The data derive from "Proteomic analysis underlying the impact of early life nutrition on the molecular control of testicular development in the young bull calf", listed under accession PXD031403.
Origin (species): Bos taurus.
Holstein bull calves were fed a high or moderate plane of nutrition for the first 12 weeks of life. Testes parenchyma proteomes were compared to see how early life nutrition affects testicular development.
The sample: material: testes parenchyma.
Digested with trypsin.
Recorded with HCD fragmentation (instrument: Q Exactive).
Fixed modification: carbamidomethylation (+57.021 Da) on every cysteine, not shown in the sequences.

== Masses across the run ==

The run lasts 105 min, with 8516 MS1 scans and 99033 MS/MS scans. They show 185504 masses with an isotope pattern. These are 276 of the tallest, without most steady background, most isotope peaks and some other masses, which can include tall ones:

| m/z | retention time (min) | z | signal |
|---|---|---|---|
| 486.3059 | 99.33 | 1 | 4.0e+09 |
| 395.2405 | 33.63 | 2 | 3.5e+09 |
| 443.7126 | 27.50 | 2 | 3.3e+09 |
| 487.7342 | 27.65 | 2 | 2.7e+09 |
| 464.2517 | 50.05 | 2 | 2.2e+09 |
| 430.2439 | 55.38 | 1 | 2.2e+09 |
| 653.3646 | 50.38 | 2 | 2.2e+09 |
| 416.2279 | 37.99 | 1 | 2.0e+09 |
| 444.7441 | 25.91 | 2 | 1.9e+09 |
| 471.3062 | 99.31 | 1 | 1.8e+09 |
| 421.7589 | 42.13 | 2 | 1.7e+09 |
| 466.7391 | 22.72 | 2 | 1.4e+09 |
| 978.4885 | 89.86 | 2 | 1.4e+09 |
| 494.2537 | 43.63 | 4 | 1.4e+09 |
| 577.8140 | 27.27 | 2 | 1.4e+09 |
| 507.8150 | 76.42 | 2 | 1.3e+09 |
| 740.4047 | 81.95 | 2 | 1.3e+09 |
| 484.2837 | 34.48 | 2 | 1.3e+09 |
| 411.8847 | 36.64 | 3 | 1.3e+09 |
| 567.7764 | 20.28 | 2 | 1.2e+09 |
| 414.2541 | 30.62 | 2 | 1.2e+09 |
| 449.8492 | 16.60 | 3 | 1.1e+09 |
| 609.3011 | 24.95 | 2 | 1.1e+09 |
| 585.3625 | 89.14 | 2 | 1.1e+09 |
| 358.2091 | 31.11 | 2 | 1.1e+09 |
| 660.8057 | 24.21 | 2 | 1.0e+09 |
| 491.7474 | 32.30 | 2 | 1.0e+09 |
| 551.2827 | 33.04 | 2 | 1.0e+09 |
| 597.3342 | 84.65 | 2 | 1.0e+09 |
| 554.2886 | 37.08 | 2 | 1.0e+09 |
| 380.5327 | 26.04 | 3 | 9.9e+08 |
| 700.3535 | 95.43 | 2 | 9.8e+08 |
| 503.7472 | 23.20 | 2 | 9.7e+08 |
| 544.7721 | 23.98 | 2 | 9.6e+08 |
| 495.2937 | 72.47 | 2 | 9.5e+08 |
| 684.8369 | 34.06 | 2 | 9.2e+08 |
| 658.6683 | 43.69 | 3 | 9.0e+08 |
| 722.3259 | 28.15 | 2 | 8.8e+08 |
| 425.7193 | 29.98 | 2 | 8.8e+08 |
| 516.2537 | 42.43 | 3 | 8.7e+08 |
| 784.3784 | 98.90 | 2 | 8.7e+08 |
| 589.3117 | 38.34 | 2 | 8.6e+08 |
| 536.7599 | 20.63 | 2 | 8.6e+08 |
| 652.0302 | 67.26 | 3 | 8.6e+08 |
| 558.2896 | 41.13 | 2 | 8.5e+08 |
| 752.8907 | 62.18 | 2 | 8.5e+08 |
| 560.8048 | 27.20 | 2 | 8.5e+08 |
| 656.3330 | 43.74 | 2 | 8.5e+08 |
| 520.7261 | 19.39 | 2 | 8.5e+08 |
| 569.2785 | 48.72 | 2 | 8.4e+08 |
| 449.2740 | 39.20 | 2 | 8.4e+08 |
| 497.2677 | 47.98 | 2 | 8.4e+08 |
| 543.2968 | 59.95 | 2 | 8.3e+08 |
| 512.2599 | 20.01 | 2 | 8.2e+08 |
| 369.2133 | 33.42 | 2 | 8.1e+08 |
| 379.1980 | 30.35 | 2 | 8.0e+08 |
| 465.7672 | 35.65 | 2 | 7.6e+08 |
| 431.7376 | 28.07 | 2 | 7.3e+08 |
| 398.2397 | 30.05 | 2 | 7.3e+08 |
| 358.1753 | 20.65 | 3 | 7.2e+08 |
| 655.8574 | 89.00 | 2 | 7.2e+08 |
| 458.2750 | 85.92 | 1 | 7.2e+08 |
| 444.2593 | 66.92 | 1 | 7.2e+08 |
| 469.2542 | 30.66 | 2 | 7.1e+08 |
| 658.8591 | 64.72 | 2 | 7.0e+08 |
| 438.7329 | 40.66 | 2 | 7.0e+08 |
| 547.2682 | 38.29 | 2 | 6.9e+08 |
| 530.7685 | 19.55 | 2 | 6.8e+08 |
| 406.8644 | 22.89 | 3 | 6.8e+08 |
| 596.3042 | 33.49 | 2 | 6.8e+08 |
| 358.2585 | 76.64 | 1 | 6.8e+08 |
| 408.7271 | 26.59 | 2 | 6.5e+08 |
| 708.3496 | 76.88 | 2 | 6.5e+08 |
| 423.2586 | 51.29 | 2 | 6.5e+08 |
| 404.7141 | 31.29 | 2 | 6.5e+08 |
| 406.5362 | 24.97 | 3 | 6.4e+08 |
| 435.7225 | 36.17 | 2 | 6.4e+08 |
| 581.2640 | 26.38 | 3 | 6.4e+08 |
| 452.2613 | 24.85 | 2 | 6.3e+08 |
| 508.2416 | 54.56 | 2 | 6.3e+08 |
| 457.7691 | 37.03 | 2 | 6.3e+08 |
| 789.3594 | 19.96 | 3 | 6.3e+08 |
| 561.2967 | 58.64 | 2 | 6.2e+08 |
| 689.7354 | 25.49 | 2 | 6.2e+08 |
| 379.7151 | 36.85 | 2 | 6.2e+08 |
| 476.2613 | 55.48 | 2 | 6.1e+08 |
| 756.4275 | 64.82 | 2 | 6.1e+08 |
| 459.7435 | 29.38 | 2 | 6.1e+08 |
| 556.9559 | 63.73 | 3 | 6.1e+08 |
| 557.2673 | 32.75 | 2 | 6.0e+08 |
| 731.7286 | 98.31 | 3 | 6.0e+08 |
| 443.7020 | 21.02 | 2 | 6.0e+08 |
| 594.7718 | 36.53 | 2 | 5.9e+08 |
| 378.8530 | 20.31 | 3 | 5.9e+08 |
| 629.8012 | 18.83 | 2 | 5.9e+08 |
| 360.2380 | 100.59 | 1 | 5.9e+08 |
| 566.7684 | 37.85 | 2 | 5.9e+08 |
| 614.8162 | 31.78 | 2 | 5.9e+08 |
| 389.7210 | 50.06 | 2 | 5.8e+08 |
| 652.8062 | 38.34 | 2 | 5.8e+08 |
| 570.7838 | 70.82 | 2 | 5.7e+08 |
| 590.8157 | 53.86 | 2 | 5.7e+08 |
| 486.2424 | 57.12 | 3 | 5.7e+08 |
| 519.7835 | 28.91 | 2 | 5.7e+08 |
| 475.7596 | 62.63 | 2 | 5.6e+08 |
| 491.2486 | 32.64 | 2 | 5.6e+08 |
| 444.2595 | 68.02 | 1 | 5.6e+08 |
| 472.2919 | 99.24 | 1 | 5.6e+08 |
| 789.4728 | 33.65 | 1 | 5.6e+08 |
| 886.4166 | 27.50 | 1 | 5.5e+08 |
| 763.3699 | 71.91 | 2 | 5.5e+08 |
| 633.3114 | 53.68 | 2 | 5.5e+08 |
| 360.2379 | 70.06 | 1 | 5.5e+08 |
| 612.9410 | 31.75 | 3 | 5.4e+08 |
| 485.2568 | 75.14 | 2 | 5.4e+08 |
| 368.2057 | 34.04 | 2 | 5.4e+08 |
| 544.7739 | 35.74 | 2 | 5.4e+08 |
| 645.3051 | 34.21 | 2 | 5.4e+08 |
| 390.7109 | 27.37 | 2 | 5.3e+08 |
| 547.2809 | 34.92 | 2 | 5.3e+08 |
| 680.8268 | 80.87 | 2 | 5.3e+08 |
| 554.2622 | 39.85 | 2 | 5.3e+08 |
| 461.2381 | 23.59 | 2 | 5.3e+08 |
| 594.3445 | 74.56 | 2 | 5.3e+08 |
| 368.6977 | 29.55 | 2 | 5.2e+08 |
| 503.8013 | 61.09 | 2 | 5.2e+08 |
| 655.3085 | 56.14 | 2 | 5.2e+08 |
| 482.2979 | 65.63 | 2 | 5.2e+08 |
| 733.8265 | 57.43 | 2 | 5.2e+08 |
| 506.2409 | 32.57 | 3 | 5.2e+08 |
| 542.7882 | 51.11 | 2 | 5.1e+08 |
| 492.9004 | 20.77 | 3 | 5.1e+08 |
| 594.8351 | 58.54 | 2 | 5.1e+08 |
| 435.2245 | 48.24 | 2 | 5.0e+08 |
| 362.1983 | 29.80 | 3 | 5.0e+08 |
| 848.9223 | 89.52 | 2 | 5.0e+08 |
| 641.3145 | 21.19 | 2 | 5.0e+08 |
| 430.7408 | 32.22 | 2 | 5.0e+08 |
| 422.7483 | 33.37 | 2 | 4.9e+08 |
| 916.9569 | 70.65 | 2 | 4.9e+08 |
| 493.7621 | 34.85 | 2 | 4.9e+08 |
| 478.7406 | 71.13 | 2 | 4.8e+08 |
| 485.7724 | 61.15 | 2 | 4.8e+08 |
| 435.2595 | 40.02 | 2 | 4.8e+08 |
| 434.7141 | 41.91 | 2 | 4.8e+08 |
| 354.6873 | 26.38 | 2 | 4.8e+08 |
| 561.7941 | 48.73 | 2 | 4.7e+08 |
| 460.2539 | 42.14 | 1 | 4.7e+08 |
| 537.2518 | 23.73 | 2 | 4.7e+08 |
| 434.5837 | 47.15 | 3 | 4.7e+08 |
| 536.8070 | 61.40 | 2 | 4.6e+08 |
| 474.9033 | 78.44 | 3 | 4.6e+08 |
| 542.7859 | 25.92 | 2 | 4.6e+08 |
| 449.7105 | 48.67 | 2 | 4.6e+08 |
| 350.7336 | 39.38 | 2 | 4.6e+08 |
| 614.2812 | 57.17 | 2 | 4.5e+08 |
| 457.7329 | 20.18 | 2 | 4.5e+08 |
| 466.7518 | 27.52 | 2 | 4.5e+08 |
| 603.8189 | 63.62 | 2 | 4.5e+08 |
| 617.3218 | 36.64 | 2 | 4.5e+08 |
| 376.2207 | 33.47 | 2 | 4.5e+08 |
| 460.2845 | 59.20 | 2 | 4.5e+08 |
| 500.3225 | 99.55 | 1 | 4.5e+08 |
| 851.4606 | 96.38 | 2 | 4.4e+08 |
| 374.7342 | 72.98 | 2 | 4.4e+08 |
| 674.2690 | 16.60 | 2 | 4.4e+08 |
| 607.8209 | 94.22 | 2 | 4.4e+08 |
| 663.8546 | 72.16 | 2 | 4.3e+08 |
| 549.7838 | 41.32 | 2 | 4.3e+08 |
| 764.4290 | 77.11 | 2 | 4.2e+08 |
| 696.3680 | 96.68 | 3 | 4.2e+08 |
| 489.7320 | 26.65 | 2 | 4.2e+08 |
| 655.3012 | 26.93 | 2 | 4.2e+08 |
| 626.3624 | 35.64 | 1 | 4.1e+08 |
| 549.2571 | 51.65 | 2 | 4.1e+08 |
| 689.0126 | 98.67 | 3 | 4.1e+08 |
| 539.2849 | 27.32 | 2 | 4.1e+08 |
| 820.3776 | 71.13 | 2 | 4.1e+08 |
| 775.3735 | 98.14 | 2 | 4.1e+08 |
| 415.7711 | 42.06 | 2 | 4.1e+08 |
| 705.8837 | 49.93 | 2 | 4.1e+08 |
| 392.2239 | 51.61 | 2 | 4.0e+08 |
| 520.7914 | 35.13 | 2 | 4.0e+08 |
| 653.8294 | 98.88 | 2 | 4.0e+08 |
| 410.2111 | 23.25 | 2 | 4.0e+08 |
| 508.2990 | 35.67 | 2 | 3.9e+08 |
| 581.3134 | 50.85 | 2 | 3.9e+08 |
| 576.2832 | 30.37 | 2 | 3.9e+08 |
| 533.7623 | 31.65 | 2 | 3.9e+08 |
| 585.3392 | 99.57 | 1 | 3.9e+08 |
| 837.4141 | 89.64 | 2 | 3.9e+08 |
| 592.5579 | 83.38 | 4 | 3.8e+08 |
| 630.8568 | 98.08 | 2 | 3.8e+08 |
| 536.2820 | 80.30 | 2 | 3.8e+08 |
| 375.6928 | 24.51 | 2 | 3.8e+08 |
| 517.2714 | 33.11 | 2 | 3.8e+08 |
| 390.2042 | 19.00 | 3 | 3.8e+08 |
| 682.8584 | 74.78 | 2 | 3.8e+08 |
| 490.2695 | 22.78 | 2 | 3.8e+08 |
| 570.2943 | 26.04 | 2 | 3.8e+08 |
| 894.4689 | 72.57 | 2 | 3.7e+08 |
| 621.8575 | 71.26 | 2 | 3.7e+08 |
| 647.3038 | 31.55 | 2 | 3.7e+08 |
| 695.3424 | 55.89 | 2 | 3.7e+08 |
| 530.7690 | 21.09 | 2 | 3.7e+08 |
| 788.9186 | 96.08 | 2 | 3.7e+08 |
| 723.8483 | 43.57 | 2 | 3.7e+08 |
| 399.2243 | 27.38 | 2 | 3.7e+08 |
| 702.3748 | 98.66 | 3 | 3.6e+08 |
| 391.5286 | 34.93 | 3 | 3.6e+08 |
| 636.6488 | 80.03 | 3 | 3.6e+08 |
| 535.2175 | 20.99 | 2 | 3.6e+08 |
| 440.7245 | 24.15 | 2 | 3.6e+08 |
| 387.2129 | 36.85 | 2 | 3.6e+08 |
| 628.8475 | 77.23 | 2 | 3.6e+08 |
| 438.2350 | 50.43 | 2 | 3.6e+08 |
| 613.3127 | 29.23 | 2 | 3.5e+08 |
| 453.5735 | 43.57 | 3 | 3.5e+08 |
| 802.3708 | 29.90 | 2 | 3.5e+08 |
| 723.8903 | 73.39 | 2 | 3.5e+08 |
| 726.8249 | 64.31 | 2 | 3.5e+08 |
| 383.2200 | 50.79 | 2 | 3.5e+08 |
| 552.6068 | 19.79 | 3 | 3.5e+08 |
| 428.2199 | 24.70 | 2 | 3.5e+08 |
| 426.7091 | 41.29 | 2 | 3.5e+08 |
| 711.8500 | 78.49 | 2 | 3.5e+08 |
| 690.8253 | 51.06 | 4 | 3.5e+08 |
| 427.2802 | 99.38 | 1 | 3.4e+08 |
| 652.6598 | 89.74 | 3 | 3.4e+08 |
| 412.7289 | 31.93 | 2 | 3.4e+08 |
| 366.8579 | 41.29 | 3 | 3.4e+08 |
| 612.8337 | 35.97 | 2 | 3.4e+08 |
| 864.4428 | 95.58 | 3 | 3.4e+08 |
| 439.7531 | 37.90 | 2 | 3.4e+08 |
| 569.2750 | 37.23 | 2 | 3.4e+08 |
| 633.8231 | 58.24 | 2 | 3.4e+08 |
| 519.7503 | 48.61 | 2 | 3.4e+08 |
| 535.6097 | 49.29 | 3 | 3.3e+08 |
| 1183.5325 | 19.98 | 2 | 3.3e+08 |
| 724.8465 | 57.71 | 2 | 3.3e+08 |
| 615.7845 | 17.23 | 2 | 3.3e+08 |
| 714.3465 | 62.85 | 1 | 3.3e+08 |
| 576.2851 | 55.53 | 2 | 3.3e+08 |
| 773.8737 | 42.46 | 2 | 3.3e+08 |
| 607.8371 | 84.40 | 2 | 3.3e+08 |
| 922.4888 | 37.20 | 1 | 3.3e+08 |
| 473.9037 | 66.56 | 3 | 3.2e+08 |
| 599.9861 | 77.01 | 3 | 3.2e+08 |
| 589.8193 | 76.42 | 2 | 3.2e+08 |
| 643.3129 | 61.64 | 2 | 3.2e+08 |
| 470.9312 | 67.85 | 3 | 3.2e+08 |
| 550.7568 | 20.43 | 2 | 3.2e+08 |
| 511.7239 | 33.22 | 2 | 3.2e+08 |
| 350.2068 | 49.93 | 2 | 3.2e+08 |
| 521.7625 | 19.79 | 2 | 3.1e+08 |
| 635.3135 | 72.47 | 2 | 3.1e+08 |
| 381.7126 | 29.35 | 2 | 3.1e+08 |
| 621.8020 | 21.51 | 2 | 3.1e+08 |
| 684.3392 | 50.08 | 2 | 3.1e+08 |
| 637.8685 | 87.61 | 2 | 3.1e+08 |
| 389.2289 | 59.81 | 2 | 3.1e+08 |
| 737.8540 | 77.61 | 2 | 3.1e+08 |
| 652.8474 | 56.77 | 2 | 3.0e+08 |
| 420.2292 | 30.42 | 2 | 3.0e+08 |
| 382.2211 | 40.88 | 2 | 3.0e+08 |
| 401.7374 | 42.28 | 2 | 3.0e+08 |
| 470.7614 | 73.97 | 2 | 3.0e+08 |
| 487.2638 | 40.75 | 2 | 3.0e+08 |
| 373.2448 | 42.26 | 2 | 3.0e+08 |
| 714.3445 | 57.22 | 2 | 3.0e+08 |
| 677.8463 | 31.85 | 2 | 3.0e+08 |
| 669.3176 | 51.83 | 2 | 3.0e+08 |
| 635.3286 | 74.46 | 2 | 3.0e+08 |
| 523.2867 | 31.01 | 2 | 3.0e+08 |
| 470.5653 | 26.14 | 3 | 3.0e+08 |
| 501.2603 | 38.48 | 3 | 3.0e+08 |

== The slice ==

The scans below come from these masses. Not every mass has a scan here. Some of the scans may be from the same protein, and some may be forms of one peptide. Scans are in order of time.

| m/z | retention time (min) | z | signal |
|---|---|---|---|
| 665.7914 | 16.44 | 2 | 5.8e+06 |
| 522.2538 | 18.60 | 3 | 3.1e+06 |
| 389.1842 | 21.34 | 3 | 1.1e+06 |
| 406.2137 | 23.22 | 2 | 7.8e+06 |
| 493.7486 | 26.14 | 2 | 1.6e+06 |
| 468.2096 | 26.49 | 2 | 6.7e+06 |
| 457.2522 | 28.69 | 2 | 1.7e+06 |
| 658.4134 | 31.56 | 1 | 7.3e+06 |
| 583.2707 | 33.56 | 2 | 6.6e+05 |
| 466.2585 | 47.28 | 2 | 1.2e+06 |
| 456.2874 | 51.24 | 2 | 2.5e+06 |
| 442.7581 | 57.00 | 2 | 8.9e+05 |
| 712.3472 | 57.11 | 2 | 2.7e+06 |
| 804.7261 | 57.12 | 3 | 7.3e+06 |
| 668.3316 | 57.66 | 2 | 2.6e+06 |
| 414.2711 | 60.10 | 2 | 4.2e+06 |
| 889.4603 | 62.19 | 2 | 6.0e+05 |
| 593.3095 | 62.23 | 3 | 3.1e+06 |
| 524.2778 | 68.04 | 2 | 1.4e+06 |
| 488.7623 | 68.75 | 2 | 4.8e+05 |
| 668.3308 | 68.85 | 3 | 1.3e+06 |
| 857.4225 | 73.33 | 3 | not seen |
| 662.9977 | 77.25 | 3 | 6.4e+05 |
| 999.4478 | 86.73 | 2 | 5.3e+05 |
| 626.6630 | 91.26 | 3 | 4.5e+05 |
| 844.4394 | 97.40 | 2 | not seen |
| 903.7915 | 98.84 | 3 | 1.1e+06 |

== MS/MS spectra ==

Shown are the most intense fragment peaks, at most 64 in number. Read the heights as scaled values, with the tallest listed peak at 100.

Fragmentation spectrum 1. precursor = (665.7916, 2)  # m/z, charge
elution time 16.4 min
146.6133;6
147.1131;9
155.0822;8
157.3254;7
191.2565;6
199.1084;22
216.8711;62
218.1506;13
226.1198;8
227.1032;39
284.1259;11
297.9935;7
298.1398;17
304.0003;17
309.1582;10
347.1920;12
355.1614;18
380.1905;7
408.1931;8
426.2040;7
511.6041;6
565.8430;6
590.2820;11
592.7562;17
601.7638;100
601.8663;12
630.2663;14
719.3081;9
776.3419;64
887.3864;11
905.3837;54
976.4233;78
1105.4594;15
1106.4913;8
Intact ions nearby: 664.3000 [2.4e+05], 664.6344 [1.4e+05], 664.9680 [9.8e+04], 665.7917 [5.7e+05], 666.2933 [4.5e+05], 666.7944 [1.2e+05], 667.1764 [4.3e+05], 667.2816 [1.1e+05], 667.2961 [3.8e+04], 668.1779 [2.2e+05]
Matched peaks:
147.1131 → y1
218.1506 → y2
347.1920 → y3
590.2820 → y5
776.3419 → y7
905.3837 → y8
976.4233 → y9
1105.4594 → y10
601.7638 → y11++
630.2663 → y12++
226.1198 → b3
355.1614 → b4
426.2040 → b5
887.3864 → y8-H2O
592.7562 → y11-H2O++
408.1931 → b5-H2O
155.0822 → internal GP
199.1084 → internal PE-CO
227.1032 → internal PE
284.1259 → internal GPE
298.1398 → internal PEA
Rank 1: AGPEAEGEQDEAK
How sure: 0.99
Also possible: none

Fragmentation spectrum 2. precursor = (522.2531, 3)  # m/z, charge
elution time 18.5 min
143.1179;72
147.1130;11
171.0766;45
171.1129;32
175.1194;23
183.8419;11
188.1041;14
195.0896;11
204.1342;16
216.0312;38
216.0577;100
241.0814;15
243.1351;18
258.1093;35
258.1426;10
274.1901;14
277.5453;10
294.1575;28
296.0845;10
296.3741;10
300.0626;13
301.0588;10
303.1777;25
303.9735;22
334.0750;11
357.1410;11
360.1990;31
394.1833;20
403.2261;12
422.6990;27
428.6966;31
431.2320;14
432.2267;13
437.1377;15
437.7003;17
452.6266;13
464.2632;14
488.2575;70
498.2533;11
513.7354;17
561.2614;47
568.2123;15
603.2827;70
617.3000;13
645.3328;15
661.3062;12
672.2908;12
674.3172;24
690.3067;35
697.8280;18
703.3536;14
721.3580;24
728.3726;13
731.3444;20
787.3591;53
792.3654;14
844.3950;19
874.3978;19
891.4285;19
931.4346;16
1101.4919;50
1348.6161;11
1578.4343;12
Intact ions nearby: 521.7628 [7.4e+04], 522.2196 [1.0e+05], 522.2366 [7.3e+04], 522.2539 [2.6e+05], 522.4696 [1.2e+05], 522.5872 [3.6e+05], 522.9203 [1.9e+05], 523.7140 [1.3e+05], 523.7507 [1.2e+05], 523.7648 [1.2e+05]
Matched peaks:
175.1194 → y1
360.1990 → y3
431.2320 → y4
488.2575 → y5
603.2827 → y6
674.3172 → y7
731.3444 → y8
844.3950 → y9
422.6990 → y9++
931.4346 → y10
1101.4919 → y12
697.8280 → y15++
171.1129 → b2
464.2632 → b5
721.3580 → b8
891.4285 → b10
703.3536 → b8-H2O
143.1179 → a2
258.1093 → internal P[Oxidation]GS
294.1575 → internal VGH
357.1410 → internal P[Oxidation]GAD
Rank 1: GLVGHP[Oxidation]GSP[Oxidation]GADGAQGR
How sure: 0.70
Also possible: none

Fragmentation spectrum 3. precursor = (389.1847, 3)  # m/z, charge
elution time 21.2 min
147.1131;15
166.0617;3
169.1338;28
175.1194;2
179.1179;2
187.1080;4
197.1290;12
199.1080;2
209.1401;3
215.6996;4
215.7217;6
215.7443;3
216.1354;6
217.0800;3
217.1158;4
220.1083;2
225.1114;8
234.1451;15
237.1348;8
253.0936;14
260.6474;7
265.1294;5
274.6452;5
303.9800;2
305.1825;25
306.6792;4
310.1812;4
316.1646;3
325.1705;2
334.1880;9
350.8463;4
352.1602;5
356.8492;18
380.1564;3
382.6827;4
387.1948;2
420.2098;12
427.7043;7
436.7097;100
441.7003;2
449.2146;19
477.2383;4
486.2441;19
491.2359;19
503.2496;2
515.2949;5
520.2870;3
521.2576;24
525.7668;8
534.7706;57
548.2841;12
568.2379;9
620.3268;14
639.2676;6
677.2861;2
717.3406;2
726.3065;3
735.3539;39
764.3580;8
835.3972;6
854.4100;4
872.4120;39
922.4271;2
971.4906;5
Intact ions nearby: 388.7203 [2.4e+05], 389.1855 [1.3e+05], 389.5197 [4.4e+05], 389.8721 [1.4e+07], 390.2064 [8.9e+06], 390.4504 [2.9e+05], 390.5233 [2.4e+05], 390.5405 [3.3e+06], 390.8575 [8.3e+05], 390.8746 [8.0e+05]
Matched peaks:
147.1131 → y1
548.2841 → y4
274.6452 → y4++
325.1705 → y5++
764.3580 → y6
382.6827 → y6++
316.1646 → y5-H2O++
Rank 1: ACIGDTLCQK
How sure: 0.85
Also possible: none
Probable co-eluting peptide: VPVHDVTDASK (3+), giving b2 197.1290, y2 234.1451, y3 305.1825, y4 420.2098, y5 521.2576, y6 620.3268, y7 735.3539, y8 872.4120

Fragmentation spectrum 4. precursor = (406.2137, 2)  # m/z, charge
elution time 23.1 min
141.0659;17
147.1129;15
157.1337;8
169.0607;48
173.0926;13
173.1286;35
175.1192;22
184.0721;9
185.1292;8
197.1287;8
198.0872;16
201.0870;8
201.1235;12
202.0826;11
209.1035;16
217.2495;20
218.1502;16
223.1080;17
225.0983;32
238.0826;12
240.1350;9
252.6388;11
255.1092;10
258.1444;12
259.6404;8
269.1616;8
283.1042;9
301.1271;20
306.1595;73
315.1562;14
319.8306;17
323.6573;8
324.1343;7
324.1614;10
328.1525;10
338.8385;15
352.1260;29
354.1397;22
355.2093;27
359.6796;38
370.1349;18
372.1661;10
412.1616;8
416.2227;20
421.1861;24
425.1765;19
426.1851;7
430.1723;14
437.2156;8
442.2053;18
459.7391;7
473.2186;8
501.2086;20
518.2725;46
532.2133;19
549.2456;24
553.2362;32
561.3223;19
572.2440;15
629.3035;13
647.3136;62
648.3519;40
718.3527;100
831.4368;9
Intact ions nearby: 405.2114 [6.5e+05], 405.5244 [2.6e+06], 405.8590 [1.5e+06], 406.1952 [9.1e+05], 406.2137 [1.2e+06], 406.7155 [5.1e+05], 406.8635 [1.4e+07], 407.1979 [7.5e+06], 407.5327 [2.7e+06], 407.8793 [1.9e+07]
Matched peaks:
147.1129 → y1
561.3223 → y5
648.3519 → y6
258.1444 → y2-H2O
647.3136 → b6-H2O
223.1080 → a2
324.1614 → a3
Rank 1: YSTALEK
How sure: 0.90
Also possible: none
Probable co-eluting peptide: EGGGSLAEYHAK (3+), giving y2 218.1502, y3 355.2093, y4 518.2725, y6 718.3527, y7 831.4368

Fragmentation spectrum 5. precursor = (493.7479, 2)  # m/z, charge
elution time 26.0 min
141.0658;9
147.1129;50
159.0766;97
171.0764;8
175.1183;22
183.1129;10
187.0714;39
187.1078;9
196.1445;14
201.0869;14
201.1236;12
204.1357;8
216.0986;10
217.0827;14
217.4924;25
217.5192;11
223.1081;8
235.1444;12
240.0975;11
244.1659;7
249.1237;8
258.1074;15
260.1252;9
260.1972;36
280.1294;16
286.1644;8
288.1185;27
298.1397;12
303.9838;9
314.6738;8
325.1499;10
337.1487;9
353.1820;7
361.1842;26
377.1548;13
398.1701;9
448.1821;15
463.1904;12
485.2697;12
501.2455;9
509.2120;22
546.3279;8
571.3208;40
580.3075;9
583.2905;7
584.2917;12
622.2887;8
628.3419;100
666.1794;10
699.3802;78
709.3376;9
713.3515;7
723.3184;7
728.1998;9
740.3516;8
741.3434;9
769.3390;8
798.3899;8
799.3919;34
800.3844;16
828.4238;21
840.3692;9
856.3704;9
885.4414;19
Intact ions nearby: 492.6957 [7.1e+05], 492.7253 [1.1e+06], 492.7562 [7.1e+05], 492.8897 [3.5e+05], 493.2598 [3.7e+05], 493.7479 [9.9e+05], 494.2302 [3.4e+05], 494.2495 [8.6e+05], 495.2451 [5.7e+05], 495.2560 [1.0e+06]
Matched peaks:
175.1183 → y1
361.1842 → y3
571.3208 → y5
286.1644 → y5++
628.3419 → y6
314.6738 → y6++
699.3802 → y7
828.4238 → y8
885.4414 → y9
159.0766 → b2
288.1185 → b3
141.0658 → b2-H2O
398.1701 → b5-H2O
260.1252 → a3
187.0714 → internal GE
201.0869 → internal EA
240.0975 → internal GEA-H2O
258.1074 → internal GEA
Rank 1: TGEAGPLGER
How sure: 0.99
Also possible: none

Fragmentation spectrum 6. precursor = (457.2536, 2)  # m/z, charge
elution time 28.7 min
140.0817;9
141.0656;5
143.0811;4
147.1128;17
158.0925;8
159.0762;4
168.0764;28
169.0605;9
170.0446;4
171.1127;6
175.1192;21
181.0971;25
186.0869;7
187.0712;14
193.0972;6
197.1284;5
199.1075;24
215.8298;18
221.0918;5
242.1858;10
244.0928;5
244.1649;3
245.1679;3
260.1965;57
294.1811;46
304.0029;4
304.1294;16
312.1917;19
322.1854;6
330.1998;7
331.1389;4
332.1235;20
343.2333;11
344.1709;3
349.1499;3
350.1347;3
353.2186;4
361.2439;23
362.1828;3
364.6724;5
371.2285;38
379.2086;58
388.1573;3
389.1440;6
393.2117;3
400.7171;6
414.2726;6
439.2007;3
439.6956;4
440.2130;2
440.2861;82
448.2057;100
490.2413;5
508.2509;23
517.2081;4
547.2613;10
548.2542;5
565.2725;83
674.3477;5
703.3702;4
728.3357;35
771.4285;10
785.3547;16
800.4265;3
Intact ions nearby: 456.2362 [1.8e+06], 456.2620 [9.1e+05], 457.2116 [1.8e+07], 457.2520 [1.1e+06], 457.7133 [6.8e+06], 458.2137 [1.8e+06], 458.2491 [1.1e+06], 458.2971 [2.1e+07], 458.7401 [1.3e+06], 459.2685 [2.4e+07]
Matched peaks:
147.1128 → y1
260.1965 → y2
771.4285 → y7
143.0811 → b2
242.1858 → y2-H2O
Rank 1: AADAEPVLK
How sure: 0.50
Also possible: none

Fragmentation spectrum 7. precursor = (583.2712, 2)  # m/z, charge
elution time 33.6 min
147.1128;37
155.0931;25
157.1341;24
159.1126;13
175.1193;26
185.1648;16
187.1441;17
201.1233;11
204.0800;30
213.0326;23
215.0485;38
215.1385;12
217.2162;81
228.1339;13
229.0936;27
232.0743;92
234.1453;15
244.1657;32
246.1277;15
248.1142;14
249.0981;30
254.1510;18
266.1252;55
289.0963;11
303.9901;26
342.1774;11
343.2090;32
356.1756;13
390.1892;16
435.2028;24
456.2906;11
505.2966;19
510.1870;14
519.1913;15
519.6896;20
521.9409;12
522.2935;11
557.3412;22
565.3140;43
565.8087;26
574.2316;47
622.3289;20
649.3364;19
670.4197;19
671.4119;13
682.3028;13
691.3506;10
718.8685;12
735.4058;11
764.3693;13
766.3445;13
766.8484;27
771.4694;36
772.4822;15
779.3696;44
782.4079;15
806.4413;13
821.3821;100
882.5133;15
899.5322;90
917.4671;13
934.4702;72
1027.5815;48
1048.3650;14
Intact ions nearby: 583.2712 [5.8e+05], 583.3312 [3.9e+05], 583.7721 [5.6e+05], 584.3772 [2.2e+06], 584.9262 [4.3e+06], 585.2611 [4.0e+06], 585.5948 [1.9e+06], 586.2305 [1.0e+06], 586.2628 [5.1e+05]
Matched peaks:
147.1128 → y1
435.2028 → y3
649.3364 → y5
764.3693 → y6
821.3821 → y7
934.4702 → y8
232.0743 → b2
204.0800 → a2
Rank 1: ACIGDTLCQK
How sure: 0.99
Also possible: none
Probable co-eluting peptide: HQQTITIPAR (2+), giving y1 175.1193, b2 266.1252, y3 343.2090, y4 456.2906, y5 557.3412, y7 771.4694, y8 899.5322

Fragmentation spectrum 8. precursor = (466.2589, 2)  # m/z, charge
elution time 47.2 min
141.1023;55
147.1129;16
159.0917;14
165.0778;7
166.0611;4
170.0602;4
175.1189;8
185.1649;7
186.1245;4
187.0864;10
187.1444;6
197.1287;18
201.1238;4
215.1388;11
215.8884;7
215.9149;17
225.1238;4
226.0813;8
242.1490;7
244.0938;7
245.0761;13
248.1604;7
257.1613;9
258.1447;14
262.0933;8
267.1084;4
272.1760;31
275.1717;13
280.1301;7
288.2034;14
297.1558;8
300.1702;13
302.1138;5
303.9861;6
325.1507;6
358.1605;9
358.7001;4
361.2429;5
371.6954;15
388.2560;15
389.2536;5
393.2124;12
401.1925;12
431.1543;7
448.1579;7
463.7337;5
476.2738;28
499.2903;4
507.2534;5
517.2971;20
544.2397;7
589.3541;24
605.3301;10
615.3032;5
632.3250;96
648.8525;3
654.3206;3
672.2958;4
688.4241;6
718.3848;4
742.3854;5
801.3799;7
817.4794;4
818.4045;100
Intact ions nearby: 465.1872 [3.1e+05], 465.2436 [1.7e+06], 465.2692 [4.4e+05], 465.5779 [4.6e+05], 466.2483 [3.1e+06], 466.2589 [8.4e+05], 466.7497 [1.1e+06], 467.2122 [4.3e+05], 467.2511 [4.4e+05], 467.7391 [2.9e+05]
Matched peaks:
147.1129 → y1
248.1604 → y2
361.2429 → y3
476.2738 → y4
589.3541 → y5
688.4241 → y6
244.0938 → b2
226.0813 → b2-H2O
325.1507 → b3-H2O
Rank 1: ENVIDLTK
How sure: 0.90
Also possible: none

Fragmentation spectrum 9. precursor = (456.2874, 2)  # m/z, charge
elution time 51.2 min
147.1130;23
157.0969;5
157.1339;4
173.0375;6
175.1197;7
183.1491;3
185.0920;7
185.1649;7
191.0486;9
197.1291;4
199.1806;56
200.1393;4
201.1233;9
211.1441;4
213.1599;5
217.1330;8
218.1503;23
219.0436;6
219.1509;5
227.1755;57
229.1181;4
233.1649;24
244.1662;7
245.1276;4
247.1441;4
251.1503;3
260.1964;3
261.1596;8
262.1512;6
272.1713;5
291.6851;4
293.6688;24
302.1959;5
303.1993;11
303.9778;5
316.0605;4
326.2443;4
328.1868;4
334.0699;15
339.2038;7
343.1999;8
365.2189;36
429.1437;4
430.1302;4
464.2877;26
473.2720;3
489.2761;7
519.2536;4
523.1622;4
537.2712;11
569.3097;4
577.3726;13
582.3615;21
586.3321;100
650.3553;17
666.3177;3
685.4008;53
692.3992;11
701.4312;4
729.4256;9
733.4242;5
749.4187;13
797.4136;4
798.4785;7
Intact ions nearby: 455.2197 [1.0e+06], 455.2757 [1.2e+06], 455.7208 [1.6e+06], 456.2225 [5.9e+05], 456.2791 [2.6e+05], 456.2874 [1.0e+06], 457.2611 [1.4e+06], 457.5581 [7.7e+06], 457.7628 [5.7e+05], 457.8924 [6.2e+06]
Matched peaks:
175.1197 → y1
262.1512 → y2
489.2761 → y4
586.3321 → y5
293.6688 → y5++
685.4008 → y6
343.1999 → y6++
798.4785 → y7
227.1755 → b2
326.2443 → b3
245.1276 → y2-NH3
569.3097 → y5-NH3
199.1806 → a2
183.1491 → internal PL-CO
185.1649 → internal IV-CO
197.1291 → internal VP
211.1441 → internal PL
213.1599 → internal IV
Rank 1: IIVPLNSR
How sure: 0.99
Also possible: none

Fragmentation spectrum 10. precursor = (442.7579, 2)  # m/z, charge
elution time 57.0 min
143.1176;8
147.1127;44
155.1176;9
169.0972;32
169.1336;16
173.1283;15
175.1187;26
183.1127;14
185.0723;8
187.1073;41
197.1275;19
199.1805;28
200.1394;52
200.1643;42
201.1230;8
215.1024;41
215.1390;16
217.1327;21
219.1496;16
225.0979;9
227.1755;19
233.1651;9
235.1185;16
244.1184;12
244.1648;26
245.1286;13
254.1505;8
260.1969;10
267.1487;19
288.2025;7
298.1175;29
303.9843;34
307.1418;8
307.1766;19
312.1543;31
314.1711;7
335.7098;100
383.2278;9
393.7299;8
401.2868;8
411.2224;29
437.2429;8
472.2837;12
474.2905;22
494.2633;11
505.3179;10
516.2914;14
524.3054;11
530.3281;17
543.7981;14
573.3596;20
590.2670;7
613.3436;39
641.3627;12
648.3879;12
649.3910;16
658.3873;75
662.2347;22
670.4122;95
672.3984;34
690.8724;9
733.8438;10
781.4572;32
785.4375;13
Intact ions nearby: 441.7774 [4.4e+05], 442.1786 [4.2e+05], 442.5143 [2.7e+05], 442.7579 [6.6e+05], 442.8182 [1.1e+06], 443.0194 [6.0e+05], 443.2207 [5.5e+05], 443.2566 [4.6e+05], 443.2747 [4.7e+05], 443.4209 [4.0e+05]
Matched peaks:
147.1127 → y1
260.1969 → y2
474.2905 → y4
573.3596 → y5
670.4122 → y6
335.7098 → y6++
785.4375 → y7
215.1024 → b2
312.1543 → b3
411.2224 → b4
187.1073 → a2
383.2278 → a4
314.1711 → internal VDV
524.3054 → internal PVDVL
Rank 1: VDPVDVLK
How sure: 0.99
Also possible: none

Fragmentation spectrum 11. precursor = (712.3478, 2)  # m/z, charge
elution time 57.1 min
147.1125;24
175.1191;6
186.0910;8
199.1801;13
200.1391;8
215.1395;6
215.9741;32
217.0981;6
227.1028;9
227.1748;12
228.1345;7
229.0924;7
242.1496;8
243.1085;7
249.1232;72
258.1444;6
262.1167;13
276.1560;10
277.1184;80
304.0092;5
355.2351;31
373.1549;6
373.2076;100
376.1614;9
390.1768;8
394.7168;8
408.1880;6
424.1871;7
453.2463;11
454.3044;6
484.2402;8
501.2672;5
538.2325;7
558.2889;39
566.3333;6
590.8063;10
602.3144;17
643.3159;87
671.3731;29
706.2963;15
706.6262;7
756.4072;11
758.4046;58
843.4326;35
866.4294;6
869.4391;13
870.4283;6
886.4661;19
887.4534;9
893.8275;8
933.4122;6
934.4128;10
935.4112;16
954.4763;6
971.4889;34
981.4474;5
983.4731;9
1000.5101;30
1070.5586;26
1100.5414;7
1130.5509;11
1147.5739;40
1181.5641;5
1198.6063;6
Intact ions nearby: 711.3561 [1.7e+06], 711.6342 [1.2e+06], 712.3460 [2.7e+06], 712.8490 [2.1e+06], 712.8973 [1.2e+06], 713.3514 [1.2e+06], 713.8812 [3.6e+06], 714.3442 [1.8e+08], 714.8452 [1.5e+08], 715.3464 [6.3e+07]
Matched peaks:
147.1125 → y1
276.1560 → y2
373.2076 → y3
501.2672 → y4
558.2889 → y5
671.3731 → y6
758.4046 → y7
886.4661 → y8
1000.5101 → y9
1147.5739 → y10
277.1184 → b2
424.1871 → b3
538.2325 → b4
258.1444 → y2-H2O
484.2402 → y4-NH3
869.4391 → y8-NH3
983.4731 → y9-NH3
1130.5509 → y10-NH3
249.1232 → a2
227.1028 → internal PE
243.1085 → internal NQ
262.1167 → internal FN
390.1768 → internal FNQ
Rank 1: FEFNQSLGQPEK
How sure: 0.99
Also possible: none

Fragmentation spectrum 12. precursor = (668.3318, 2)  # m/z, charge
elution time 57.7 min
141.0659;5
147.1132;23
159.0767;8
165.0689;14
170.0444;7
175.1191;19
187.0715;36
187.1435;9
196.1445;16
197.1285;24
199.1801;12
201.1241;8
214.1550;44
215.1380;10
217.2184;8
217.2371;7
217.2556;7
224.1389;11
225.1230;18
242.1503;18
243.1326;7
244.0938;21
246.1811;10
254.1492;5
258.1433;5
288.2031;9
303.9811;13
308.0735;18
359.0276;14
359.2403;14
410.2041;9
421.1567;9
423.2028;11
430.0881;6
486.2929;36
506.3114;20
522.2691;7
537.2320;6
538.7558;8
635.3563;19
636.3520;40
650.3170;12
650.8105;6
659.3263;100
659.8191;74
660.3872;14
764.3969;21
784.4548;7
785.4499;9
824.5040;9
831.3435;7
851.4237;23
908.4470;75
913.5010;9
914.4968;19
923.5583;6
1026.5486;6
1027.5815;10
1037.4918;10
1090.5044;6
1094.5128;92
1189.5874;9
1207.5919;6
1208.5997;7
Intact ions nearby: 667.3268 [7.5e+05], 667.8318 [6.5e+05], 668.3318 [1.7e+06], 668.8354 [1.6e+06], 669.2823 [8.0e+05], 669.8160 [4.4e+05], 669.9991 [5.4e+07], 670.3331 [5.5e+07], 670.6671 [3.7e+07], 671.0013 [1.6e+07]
Matched peaks:
175.1191 → y1
288.2031 → y2
359.2403 → y3
506.3114 → y4
635.3563 → y5
764.3969 → y6
851.4237 → y7
908.4470 → y8
1037.4918 → y9
1094.5128 → y10
1207.5919 → y11
242.1503 → b2
538.7558 → y10-H2O++
1189.5874 → y11-H2O
224.1389 → b2-H2O
225.1230 → b2-NH3
410.2041 → b4-H2O
214.1550 → a2
659.3263 → parent-H2O++
659.8191 → parent-NH3++
159.0767 → internal GE-CO
187.0715 → internal GE
244.0938 → internal GEG
1208.5997 → y11 iso1
Rank 1: QLGEGSEEFALR
How sure: 0.99
Also possible: none
Probable co-eluting peptide: M[Oxidation]CLEANIPLEK (2+), giving y1 147.1132, b2 308.0735, b3 421.1567, y4 486.2929, y7 784.4548, y8 913.5010

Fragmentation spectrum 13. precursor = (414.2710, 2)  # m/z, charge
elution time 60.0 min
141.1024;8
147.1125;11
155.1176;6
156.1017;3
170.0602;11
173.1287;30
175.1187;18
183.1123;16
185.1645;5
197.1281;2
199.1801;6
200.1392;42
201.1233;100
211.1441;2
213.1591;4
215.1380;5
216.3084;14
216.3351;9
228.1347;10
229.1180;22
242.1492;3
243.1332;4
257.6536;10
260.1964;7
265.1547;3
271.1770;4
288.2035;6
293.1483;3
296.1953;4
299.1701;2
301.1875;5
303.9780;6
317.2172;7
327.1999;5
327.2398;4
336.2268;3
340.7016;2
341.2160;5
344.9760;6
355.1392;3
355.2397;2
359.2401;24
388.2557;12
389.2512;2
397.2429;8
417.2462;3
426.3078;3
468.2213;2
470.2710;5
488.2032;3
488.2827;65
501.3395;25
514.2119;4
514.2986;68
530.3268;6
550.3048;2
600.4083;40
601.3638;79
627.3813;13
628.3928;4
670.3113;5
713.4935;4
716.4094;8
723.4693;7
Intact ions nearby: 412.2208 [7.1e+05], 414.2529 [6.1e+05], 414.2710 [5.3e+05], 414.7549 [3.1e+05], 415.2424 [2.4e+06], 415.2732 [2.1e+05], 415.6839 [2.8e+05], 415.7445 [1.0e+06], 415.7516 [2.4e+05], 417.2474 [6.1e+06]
Matched peaks:
147.1125 → y1
260.1964 → y2
317.2172 → y3
388.2557 → y4
501.3395 → y5
600.4083 → y6
713.4935 → y7
228.1347 → b2
327.1999 → b3
200.1392 → a2
Rank 1: NLVLAGIK
How sure: 0.99
Also possible: none

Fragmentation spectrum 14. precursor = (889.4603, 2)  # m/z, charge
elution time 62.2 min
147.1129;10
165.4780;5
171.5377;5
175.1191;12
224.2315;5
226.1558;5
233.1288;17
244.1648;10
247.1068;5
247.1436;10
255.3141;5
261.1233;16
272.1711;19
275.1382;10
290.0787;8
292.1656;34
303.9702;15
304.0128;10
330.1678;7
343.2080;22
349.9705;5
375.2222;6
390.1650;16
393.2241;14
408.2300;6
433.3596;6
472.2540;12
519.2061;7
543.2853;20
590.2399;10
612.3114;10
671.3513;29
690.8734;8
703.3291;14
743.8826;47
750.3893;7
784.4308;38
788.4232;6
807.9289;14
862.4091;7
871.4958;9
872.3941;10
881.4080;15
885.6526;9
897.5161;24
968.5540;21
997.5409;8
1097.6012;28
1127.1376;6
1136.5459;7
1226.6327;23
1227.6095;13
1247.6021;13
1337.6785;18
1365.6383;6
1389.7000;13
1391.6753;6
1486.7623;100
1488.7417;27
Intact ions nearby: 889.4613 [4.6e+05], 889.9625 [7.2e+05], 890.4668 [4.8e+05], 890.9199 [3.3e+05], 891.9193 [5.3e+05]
Matched peaks:
175.1191 → y1
272.1711 → y2
343.2080 → y3
472.2540 → y4
543.2853 → y5
671.3513 → y6
784.4308 → y7
897.5161 → y8
968.5540 → y9
1097.6012 → y10
1226.6327 → y11
1389.7000 → y12
1486.7623 → y13
743.8826 → y13++
807.9289 → y14++
292.1656 → b2
881.4080 → b7
275.1382 → b2-NH3
1488.7417 → b13-H2O
226.1558 → internal KP
233.1288 → internal PY-CO
261.1233 → internal PY
390.1650 → internal PYE
519.2061 → internal PYEE
703.3291 → internal PYEEAL
Rank 1: YKPYEEALLQAEAPR
How sure: 0.99
Also possible: none

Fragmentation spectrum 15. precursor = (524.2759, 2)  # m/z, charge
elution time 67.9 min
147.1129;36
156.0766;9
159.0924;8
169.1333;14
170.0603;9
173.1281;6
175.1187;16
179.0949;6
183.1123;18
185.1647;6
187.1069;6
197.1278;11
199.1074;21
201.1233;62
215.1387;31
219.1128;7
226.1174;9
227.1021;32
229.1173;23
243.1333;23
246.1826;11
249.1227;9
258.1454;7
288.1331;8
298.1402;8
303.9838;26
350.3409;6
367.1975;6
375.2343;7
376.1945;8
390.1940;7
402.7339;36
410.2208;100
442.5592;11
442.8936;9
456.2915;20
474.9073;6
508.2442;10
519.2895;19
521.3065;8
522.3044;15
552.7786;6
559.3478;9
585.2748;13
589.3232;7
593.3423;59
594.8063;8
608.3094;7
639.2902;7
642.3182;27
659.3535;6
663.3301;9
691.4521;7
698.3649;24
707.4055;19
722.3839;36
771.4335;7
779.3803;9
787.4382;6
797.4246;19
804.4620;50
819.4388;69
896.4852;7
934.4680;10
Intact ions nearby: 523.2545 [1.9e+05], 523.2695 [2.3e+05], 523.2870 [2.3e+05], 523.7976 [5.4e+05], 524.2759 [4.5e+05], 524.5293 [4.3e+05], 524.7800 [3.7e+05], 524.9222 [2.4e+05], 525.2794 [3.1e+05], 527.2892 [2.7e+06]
Matched peaks:
175.1187 → y1
375.2343 → y3
522.3044 → y4
593.3423 → y5
722.3839 → y6
819.4388 → y7
410.2208 → y7++
934.4680 → y8
229.1173 → b2
508.2442 → b5-H2O
201.1233 → a2
298.1402 → internal PEA
Rank 1: IDPEAFISR
How sure: 0.99
Also possible: none

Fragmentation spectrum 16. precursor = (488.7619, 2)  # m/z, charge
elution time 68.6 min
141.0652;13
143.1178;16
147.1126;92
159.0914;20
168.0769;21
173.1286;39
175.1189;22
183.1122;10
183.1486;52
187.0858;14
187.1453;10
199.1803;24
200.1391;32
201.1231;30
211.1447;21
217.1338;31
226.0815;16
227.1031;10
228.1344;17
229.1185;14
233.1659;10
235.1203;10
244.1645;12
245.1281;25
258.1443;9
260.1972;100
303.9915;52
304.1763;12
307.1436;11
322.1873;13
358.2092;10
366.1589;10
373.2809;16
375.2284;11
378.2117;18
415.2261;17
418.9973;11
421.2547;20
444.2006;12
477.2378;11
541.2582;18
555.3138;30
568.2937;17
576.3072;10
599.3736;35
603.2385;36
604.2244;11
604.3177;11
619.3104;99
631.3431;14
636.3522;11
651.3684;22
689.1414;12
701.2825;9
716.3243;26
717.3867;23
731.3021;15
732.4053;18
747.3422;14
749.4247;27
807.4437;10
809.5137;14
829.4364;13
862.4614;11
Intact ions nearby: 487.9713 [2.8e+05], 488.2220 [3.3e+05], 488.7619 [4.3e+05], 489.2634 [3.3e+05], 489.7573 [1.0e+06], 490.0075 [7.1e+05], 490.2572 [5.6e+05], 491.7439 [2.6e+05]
Matched peaks:
147.1126 → y1
260.1972 → y2
619.3104 → y5
732.4053 → y6
829.4364 → y7
415.2261 → y7++
245.1281 → b2
358.2092 → b3
555.3138 → y5-CH4SO
217.1338 → a2
Rank 1: FPLPDM[Oxidation]LK
How sure: 0.95
Also possible: none

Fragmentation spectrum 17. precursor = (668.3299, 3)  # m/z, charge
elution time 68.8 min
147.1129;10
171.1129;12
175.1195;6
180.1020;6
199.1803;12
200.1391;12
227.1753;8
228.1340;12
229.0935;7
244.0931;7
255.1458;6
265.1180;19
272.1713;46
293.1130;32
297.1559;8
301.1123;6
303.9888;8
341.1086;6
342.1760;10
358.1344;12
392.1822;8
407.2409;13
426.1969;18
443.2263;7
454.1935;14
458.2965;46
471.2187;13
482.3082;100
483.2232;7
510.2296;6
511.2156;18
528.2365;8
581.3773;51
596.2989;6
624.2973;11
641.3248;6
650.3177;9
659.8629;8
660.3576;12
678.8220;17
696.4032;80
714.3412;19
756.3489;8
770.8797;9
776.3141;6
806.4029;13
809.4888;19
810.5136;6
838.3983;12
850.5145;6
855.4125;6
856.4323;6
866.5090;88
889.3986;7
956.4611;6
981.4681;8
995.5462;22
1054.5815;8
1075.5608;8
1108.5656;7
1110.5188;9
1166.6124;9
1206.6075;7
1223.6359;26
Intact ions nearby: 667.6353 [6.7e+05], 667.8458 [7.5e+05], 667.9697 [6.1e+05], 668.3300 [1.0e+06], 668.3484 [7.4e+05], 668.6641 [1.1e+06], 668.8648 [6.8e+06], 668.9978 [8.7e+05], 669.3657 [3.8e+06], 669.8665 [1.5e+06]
Matched peaks:
147.1129 → y1
776.3141 → y6
889.3986 → y7
650.3177 → y11++
678.8220 → y12++
714.3412 → y13++
770.8797 → y14++
806.4029 → y15++
293.1130 → b2
392.1822 → b3
200.1391 → y2-H2O
265.1180 → a2
Rank 1: YEVALAGPALELHNCM[Oxidation]AK
How sure: 0.90
Also possible: none
Probable co-eluting peptide: IGGNEGIDVPIPR (2+), giving b2 171.1129, y1 175.1195, b3 228.1340, y2 272.1713, b4 342.1760, b5 471.2187, y4 482.3082, y5 581.3773, b7 641.3248, y6 696.4032, b8 756.3489, y7 809.4888, y8 866.5090, y9 995.5462, y11 1166.6124, y12 1223.6359

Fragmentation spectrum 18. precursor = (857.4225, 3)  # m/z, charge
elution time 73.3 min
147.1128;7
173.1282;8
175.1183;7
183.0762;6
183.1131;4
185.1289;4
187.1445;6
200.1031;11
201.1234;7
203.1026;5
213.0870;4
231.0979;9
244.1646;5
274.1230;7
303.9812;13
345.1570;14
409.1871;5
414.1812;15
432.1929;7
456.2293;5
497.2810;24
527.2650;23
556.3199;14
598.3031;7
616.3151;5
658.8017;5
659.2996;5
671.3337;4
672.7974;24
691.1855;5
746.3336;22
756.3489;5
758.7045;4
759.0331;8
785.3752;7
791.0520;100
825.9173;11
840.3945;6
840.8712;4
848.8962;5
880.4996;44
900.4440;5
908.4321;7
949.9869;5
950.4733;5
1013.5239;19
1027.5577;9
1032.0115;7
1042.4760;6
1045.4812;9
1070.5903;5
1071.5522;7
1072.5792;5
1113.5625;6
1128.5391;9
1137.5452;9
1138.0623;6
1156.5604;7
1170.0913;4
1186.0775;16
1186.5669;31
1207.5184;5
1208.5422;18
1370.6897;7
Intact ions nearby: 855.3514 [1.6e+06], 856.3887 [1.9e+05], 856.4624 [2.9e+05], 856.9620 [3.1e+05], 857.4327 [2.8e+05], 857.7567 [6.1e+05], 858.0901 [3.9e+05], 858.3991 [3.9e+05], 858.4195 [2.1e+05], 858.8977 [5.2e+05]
Matched peaks:
175.1183 → y1
556.3199 → y6
880.4996 → y9
1027.5577 → y10
825.9173 → y17++
949.9869 → y19++
1137.5452 → y22++
758.7045 → y22+++
1186.0775 → y23++
791.0520 → y23+++
200.1031 → b2
1128.5391 → y22-H2O++
183.0762 → b2-NH3
759.0331 → y22+++ iso1
Rank 1: AQPPDYTFPSGSSAHFPQVPGGAVR
How sure: 0.90
Also possible: none

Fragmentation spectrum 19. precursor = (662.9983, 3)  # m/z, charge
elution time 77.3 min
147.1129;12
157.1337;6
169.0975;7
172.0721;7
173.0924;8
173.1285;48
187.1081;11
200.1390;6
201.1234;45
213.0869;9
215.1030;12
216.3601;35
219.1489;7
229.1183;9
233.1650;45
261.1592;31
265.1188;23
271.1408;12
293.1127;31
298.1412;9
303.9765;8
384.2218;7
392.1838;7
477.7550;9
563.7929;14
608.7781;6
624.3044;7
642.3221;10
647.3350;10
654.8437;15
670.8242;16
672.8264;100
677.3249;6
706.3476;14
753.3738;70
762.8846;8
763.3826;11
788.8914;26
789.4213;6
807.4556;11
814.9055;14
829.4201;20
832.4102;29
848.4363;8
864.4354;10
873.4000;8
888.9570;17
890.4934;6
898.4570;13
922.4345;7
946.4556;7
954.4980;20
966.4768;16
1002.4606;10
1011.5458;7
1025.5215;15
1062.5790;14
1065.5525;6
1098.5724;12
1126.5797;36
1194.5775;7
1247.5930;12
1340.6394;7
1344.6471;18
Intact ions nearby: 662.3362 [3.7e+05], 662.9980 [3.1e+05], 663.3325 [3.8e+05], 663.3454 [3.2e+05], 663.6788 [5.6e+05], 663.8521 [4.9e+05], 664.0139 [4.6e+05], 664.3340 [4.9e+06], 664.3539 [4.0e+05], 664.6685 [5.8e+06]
Relative to scan 17, the neutral mass is about 15.99 Da lighter. Recurring here: that scan's b2, b3 and y1. Shifted by that mass, divided by the ion's charge: that scan's y7 to 873.4000, y11++ to 642.3221, y12++ to 670.8242, y13++ to 706.3476, y14++ to 762.8846.
Matched peaks:
147.1129 → y1
873.4000 → y7
1002.4606 → y8
642.3221 → y11++
1340.6394 → y12
670.8242 → y12++
706.3476 → y13++
762.8846 → y14++
293.1127 → b2
392.1838 → b3
647.3350 → b6
200.1390 → y2-H2O
201.1234 → y2-NH3
265.1188 → a2
763.3826 → y14++ iso1
Rank 1: YEVALAGPALELHNCMAK
How sure: 0.99
Also possible: none

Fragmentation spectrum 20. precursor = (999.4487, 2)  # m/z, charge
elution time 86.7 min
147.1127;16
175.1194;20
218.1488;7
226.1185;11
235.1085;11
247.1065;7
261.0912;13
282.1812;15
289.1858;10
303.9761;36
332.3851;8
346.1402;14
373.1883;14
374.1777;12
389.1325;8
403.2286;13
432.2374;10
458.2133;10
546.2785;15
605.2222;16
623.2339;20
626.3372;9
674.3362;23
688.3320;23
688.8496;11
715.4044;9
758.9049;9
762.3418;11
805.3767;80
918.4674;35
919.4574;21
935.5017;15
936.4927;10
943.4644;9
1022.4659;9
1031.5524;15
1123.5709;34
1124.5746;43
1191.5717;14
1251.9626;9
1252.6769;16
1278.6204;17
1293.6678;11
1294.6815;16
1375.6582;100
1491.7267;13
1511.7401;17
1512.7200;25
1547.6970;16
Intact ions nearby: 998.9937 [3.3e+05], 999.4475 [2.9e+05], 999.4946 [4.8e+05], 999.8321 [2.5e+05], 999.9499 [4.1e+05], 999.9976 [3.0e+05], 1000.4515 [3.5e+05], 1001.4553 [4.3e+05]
Matched peaks:
175.1194 → y1
432.2374 → y3
546.2785 → y4
674.3362 → y5
805.3767 → y6
918.4674 → y7
1031.5524 → y8
1191.5717 → y9
1278.6204 → y10
1375.6582 → y11
688.3320 → y11++
1547.6970 → y13
235.1085 → b2
623.2339 → b6
346.1402 → b3-H2O
605.2222 → b6-H2O
373.1883 → internal IMQ
389.1325 → internal ESGD
Rank 1: FSESGDPSCLIMQNWAR
How sure: 0.99
Also possible: none

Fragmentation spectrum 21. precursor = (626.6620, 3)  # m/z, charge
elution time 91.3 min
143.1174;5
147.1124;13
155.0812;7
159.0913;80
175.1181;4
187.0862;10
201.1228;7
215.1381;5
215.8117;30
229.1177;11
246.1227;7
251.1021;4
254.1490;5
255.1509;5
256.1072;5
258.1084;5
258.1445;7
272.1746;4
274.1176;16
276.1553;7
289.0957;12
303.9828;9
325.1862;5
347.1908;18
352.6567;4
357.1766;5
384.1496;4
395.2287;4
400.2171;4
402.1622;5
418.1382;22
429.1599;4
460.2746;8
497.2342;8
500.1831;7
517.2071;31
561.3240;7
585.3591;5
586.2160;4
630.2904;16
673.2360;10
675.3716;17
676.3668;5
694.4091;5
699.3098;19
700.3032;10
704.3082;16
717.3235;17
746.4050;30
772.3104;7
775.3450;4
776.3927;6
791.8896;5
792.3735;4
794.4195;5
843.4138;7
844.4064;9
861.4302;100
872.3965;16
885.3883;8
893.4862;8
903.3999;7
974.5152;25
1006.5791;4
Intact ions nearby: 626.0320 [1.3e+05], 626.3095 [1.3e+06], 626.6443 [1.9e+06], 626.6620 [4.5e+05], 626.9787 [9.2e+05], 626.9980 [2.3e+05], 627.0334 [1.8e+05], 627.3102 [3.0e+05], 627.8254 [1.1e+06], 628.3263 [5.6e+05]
Matched peaks:
147.1124 → y1
276.1553 → y2
704.3082 → y6
352.6567 → y6++
775.3450 → y7
872.3965 → y8
794.4195 → b7
893.4862 → b8
1006.5791 → b9
258.1445 → y2-H2O
187.0862 → y3-H2O++
395.2287 → b4-H2O
143.1174 → a2
Rank 1: GLLELHMVLPAPDTDEK
How sure: 0.90
Also possible: none

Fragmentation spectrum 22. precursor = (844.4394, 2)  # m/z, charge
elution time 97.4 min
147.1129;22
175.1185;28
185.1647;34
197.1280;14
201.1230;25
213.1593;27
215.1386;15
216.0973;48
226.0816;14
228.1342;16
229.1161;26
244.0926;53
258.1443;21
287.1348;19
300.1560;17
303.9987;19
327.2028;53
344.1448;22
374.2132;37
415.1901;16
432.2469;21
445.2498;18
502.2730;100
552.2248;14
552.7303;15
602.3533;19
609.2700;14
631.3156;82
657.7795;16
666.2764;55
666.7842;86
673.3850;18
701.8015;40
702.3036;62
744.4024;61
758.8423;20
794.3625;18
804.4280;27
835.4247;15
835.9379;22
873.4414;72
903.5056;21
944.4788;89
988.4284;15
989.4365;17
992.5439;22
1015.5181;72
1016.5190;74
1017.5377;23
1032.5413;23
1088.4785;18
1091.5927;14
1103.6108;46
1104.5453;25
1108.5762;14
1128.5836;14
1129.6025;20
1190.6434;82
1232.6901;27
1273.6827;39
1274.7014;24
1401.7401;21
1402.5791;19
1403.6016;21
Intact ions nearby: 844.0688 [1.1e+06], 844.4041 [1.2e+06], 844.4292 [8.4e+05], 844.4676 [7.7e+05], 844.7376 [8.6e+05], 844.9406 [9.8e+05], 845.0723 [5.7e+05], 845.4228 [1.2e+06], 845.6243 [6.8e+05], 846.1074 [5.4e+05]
Matched peaks:
147.1129 → y1
432.2469 → y4
602.3533 → y6
673.3850 → y7
804.4280 → y8
903.5056 → y9
1032.5413 → y10
1273.6827 → y13
1401.7401 → y14
216.0973 → b3
287.1348 → b4
415.1901 → b5
258.1443 → y2-H2O
1015.5181 → y10-NH3
835.4247 → parent-H2O++
228.1342 → internal GLG
300.1560 → internal AEV
327.2028 → internal GLGV
1016.5190 → y10-NH3 iso1
Rank 1: SGAAQGLAEVMAGLGVEK
How sure: 0.99
Also possible: none
Probable co-eluting peptide: NEDSAKDDIDLDALAAEIEGAGAAR (3+), giving y1 175.1185, b2 244.0926, y4 374.2132, y5 445.2498, y6 502.2730, y7 631.3156, y8 744.4024, y9 873.4414, y10 944.4788, b9 988.4284

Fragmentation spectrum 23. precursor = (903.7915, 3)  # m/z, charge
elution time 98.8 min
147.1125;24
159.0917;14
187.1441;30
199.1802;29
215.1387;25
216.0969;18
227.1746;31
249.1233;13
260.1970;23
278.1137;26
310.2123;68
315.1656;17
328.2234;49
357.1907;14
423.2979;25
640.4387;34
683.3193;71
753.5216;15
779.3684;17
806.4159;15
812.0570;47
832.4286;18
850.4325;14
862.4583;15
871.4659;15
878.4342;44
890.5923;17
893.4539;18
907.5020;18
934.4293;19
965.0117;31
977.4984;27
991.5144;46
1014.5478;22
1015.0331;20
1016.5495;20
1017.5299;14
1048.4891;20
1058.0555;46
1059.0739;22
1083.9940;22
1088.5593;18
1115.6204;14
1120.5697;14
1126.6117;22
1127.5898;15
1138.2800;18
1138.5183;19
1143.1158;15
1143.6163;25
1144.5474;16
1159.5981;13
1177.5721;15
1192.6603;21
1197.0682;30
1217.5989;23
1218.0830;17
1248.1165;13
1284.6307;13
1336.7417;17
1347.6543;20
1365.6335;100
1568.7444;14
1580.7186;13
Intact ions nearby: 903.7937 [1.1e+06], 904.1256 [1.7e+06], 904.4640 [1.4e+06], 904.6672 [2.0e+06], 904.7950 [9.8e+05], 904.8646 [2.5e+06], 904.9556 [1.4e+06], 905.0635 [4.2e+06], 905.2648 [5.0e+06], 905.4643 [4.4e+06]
Matched peaks:
147.1125 → y1
260.1970 → y2
187.1441 → y3++
640.4387 → y6
753.5216 → y7
890.5923 → y8
907.5020 → y15++
965.0117 → y16++
1014.5478 → y17++
1058.0555 → y18++
1143.1158 → y20++
278.1137 → b2
1083.9940 → b18++
1143.6163 → y20++ iso1
Rank 1: YNM[Oxidation]GLSVDFEQYNELHLPAVILK
How sure: 0.99
Also possible: none

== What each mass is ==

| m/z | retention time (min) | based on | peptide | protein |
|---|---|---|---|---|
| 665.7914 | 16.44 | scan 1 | AGPEAEGEQDEAK | SART3 |
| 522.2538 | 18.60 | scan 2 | GLVGHP[Oxidation]GSP[Oxidation]GADGAQGR (uncertain) | COL5A3, if the peptide is right |
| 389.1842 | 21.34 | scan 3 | ACIGDTLCQK | UBA6 |
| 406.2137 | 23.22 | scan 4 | YSTALEK | SART3 |
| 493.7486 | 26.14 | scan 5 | TGEAGPLGER | COL5A3 |
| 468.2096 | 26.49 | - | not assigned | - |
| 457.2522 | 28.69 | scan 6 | AADAEPVLK (only a guess) | SIKE1, if the peptide is right |
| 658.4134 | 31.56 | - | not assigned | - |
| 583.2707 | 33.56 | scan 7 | ACIGDTLCQK | UBA6 |
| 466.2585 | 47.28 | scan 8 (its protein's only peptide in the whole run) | ENVIDLTK | Lipocalin/cytosolic fatty-acid binding domain-containing protein (E1BJP1) (rests on one peptide) |
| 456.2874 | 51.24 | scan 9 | IIVPLNSR | JCHAIN |
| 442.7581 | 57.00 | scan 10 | VDPVDVLK | COL5A3 |
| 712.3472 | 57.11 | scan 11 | FEFNQSLGQPEK | USP28 |
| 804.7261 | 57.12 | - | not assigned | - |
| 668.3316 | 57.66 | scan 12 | QLGEGSEEFALR | AUP1 |
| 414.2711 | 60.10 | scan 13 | NLVLAGIK | UBA6 |
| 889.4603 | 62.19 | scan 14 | YKPYEEALLQAEAPR | SART3 |
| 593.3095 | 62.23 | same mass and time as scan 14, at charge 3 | YKPYEEALLQAEAPR | SART3 |
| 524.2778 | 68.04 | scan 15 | IDPEAFISR | GCN1 |
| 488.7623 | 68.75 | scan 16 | FPLPDM[Oxidation]LK | USP28 |
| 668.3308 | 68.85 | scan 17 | YEVALAGPALELHNCM[Oxidation]AK | BABAM1 |
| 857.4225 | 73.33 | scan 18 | AQPPDYTFPSGSSAHFPQVPGGAVR | PI4K2A |
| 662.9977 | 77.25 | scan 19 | YEVALAGPALELHNCMAK | BABAM1 |
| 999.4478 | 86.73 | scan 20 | FSESGDPSCLIMQNWAR | SART3 |
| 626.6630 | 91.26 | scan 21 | GLLELHMVLPAPDTDEK | GCN1 |
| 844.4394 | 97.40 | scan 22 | SGAAQGLAEVMAGLGVEK | GCN1 |
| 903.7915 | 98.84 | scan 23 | YNM[Oxidation]GLSVDFEQYNELHLPAVILK | ARHGAP1 |

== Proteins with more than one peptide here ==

- Scans 1, 4, 14 and 20: 4 peptides of Spliceosome associated factor 3, U4/U6 recycling protein (SART3, A0ABI0NTJ2). These scans cover residues 18-30, 295-309, 464-480 and 794-800 of its 965 residues.
- Scans 3, 7 and 13: 2 peptides of Ubiquitin-like modifier-activating enzyme 6 (UBA6, F1ME38). These scans cover residues 70-77 and 439-448 of its 1048 residues.
- Scans 5 and 10: 2 peptides of Collagen type V alpha 3 chain (COL5A3, F1MJQ6). These scans cover residues 30-37 and 927-936 of its 1746 residues. Scan 2 may belong here too.
- Scans 11 and 16: 2 peptides of Ubiquitin carboxyl-terminal hydrolase 28 (USP28, A0A3Q1MAA7). These scans cover residues 369-380 and 438-445 of its 1143 residues.
- Scans 15, 21 and 22: 3 peptides of Stalled ribosome sensor GCN1 (GCN1, A0A3Q1N191). These scans cover residues 710-718, 1119-1135 and 1728-1745 of its 2685 residues.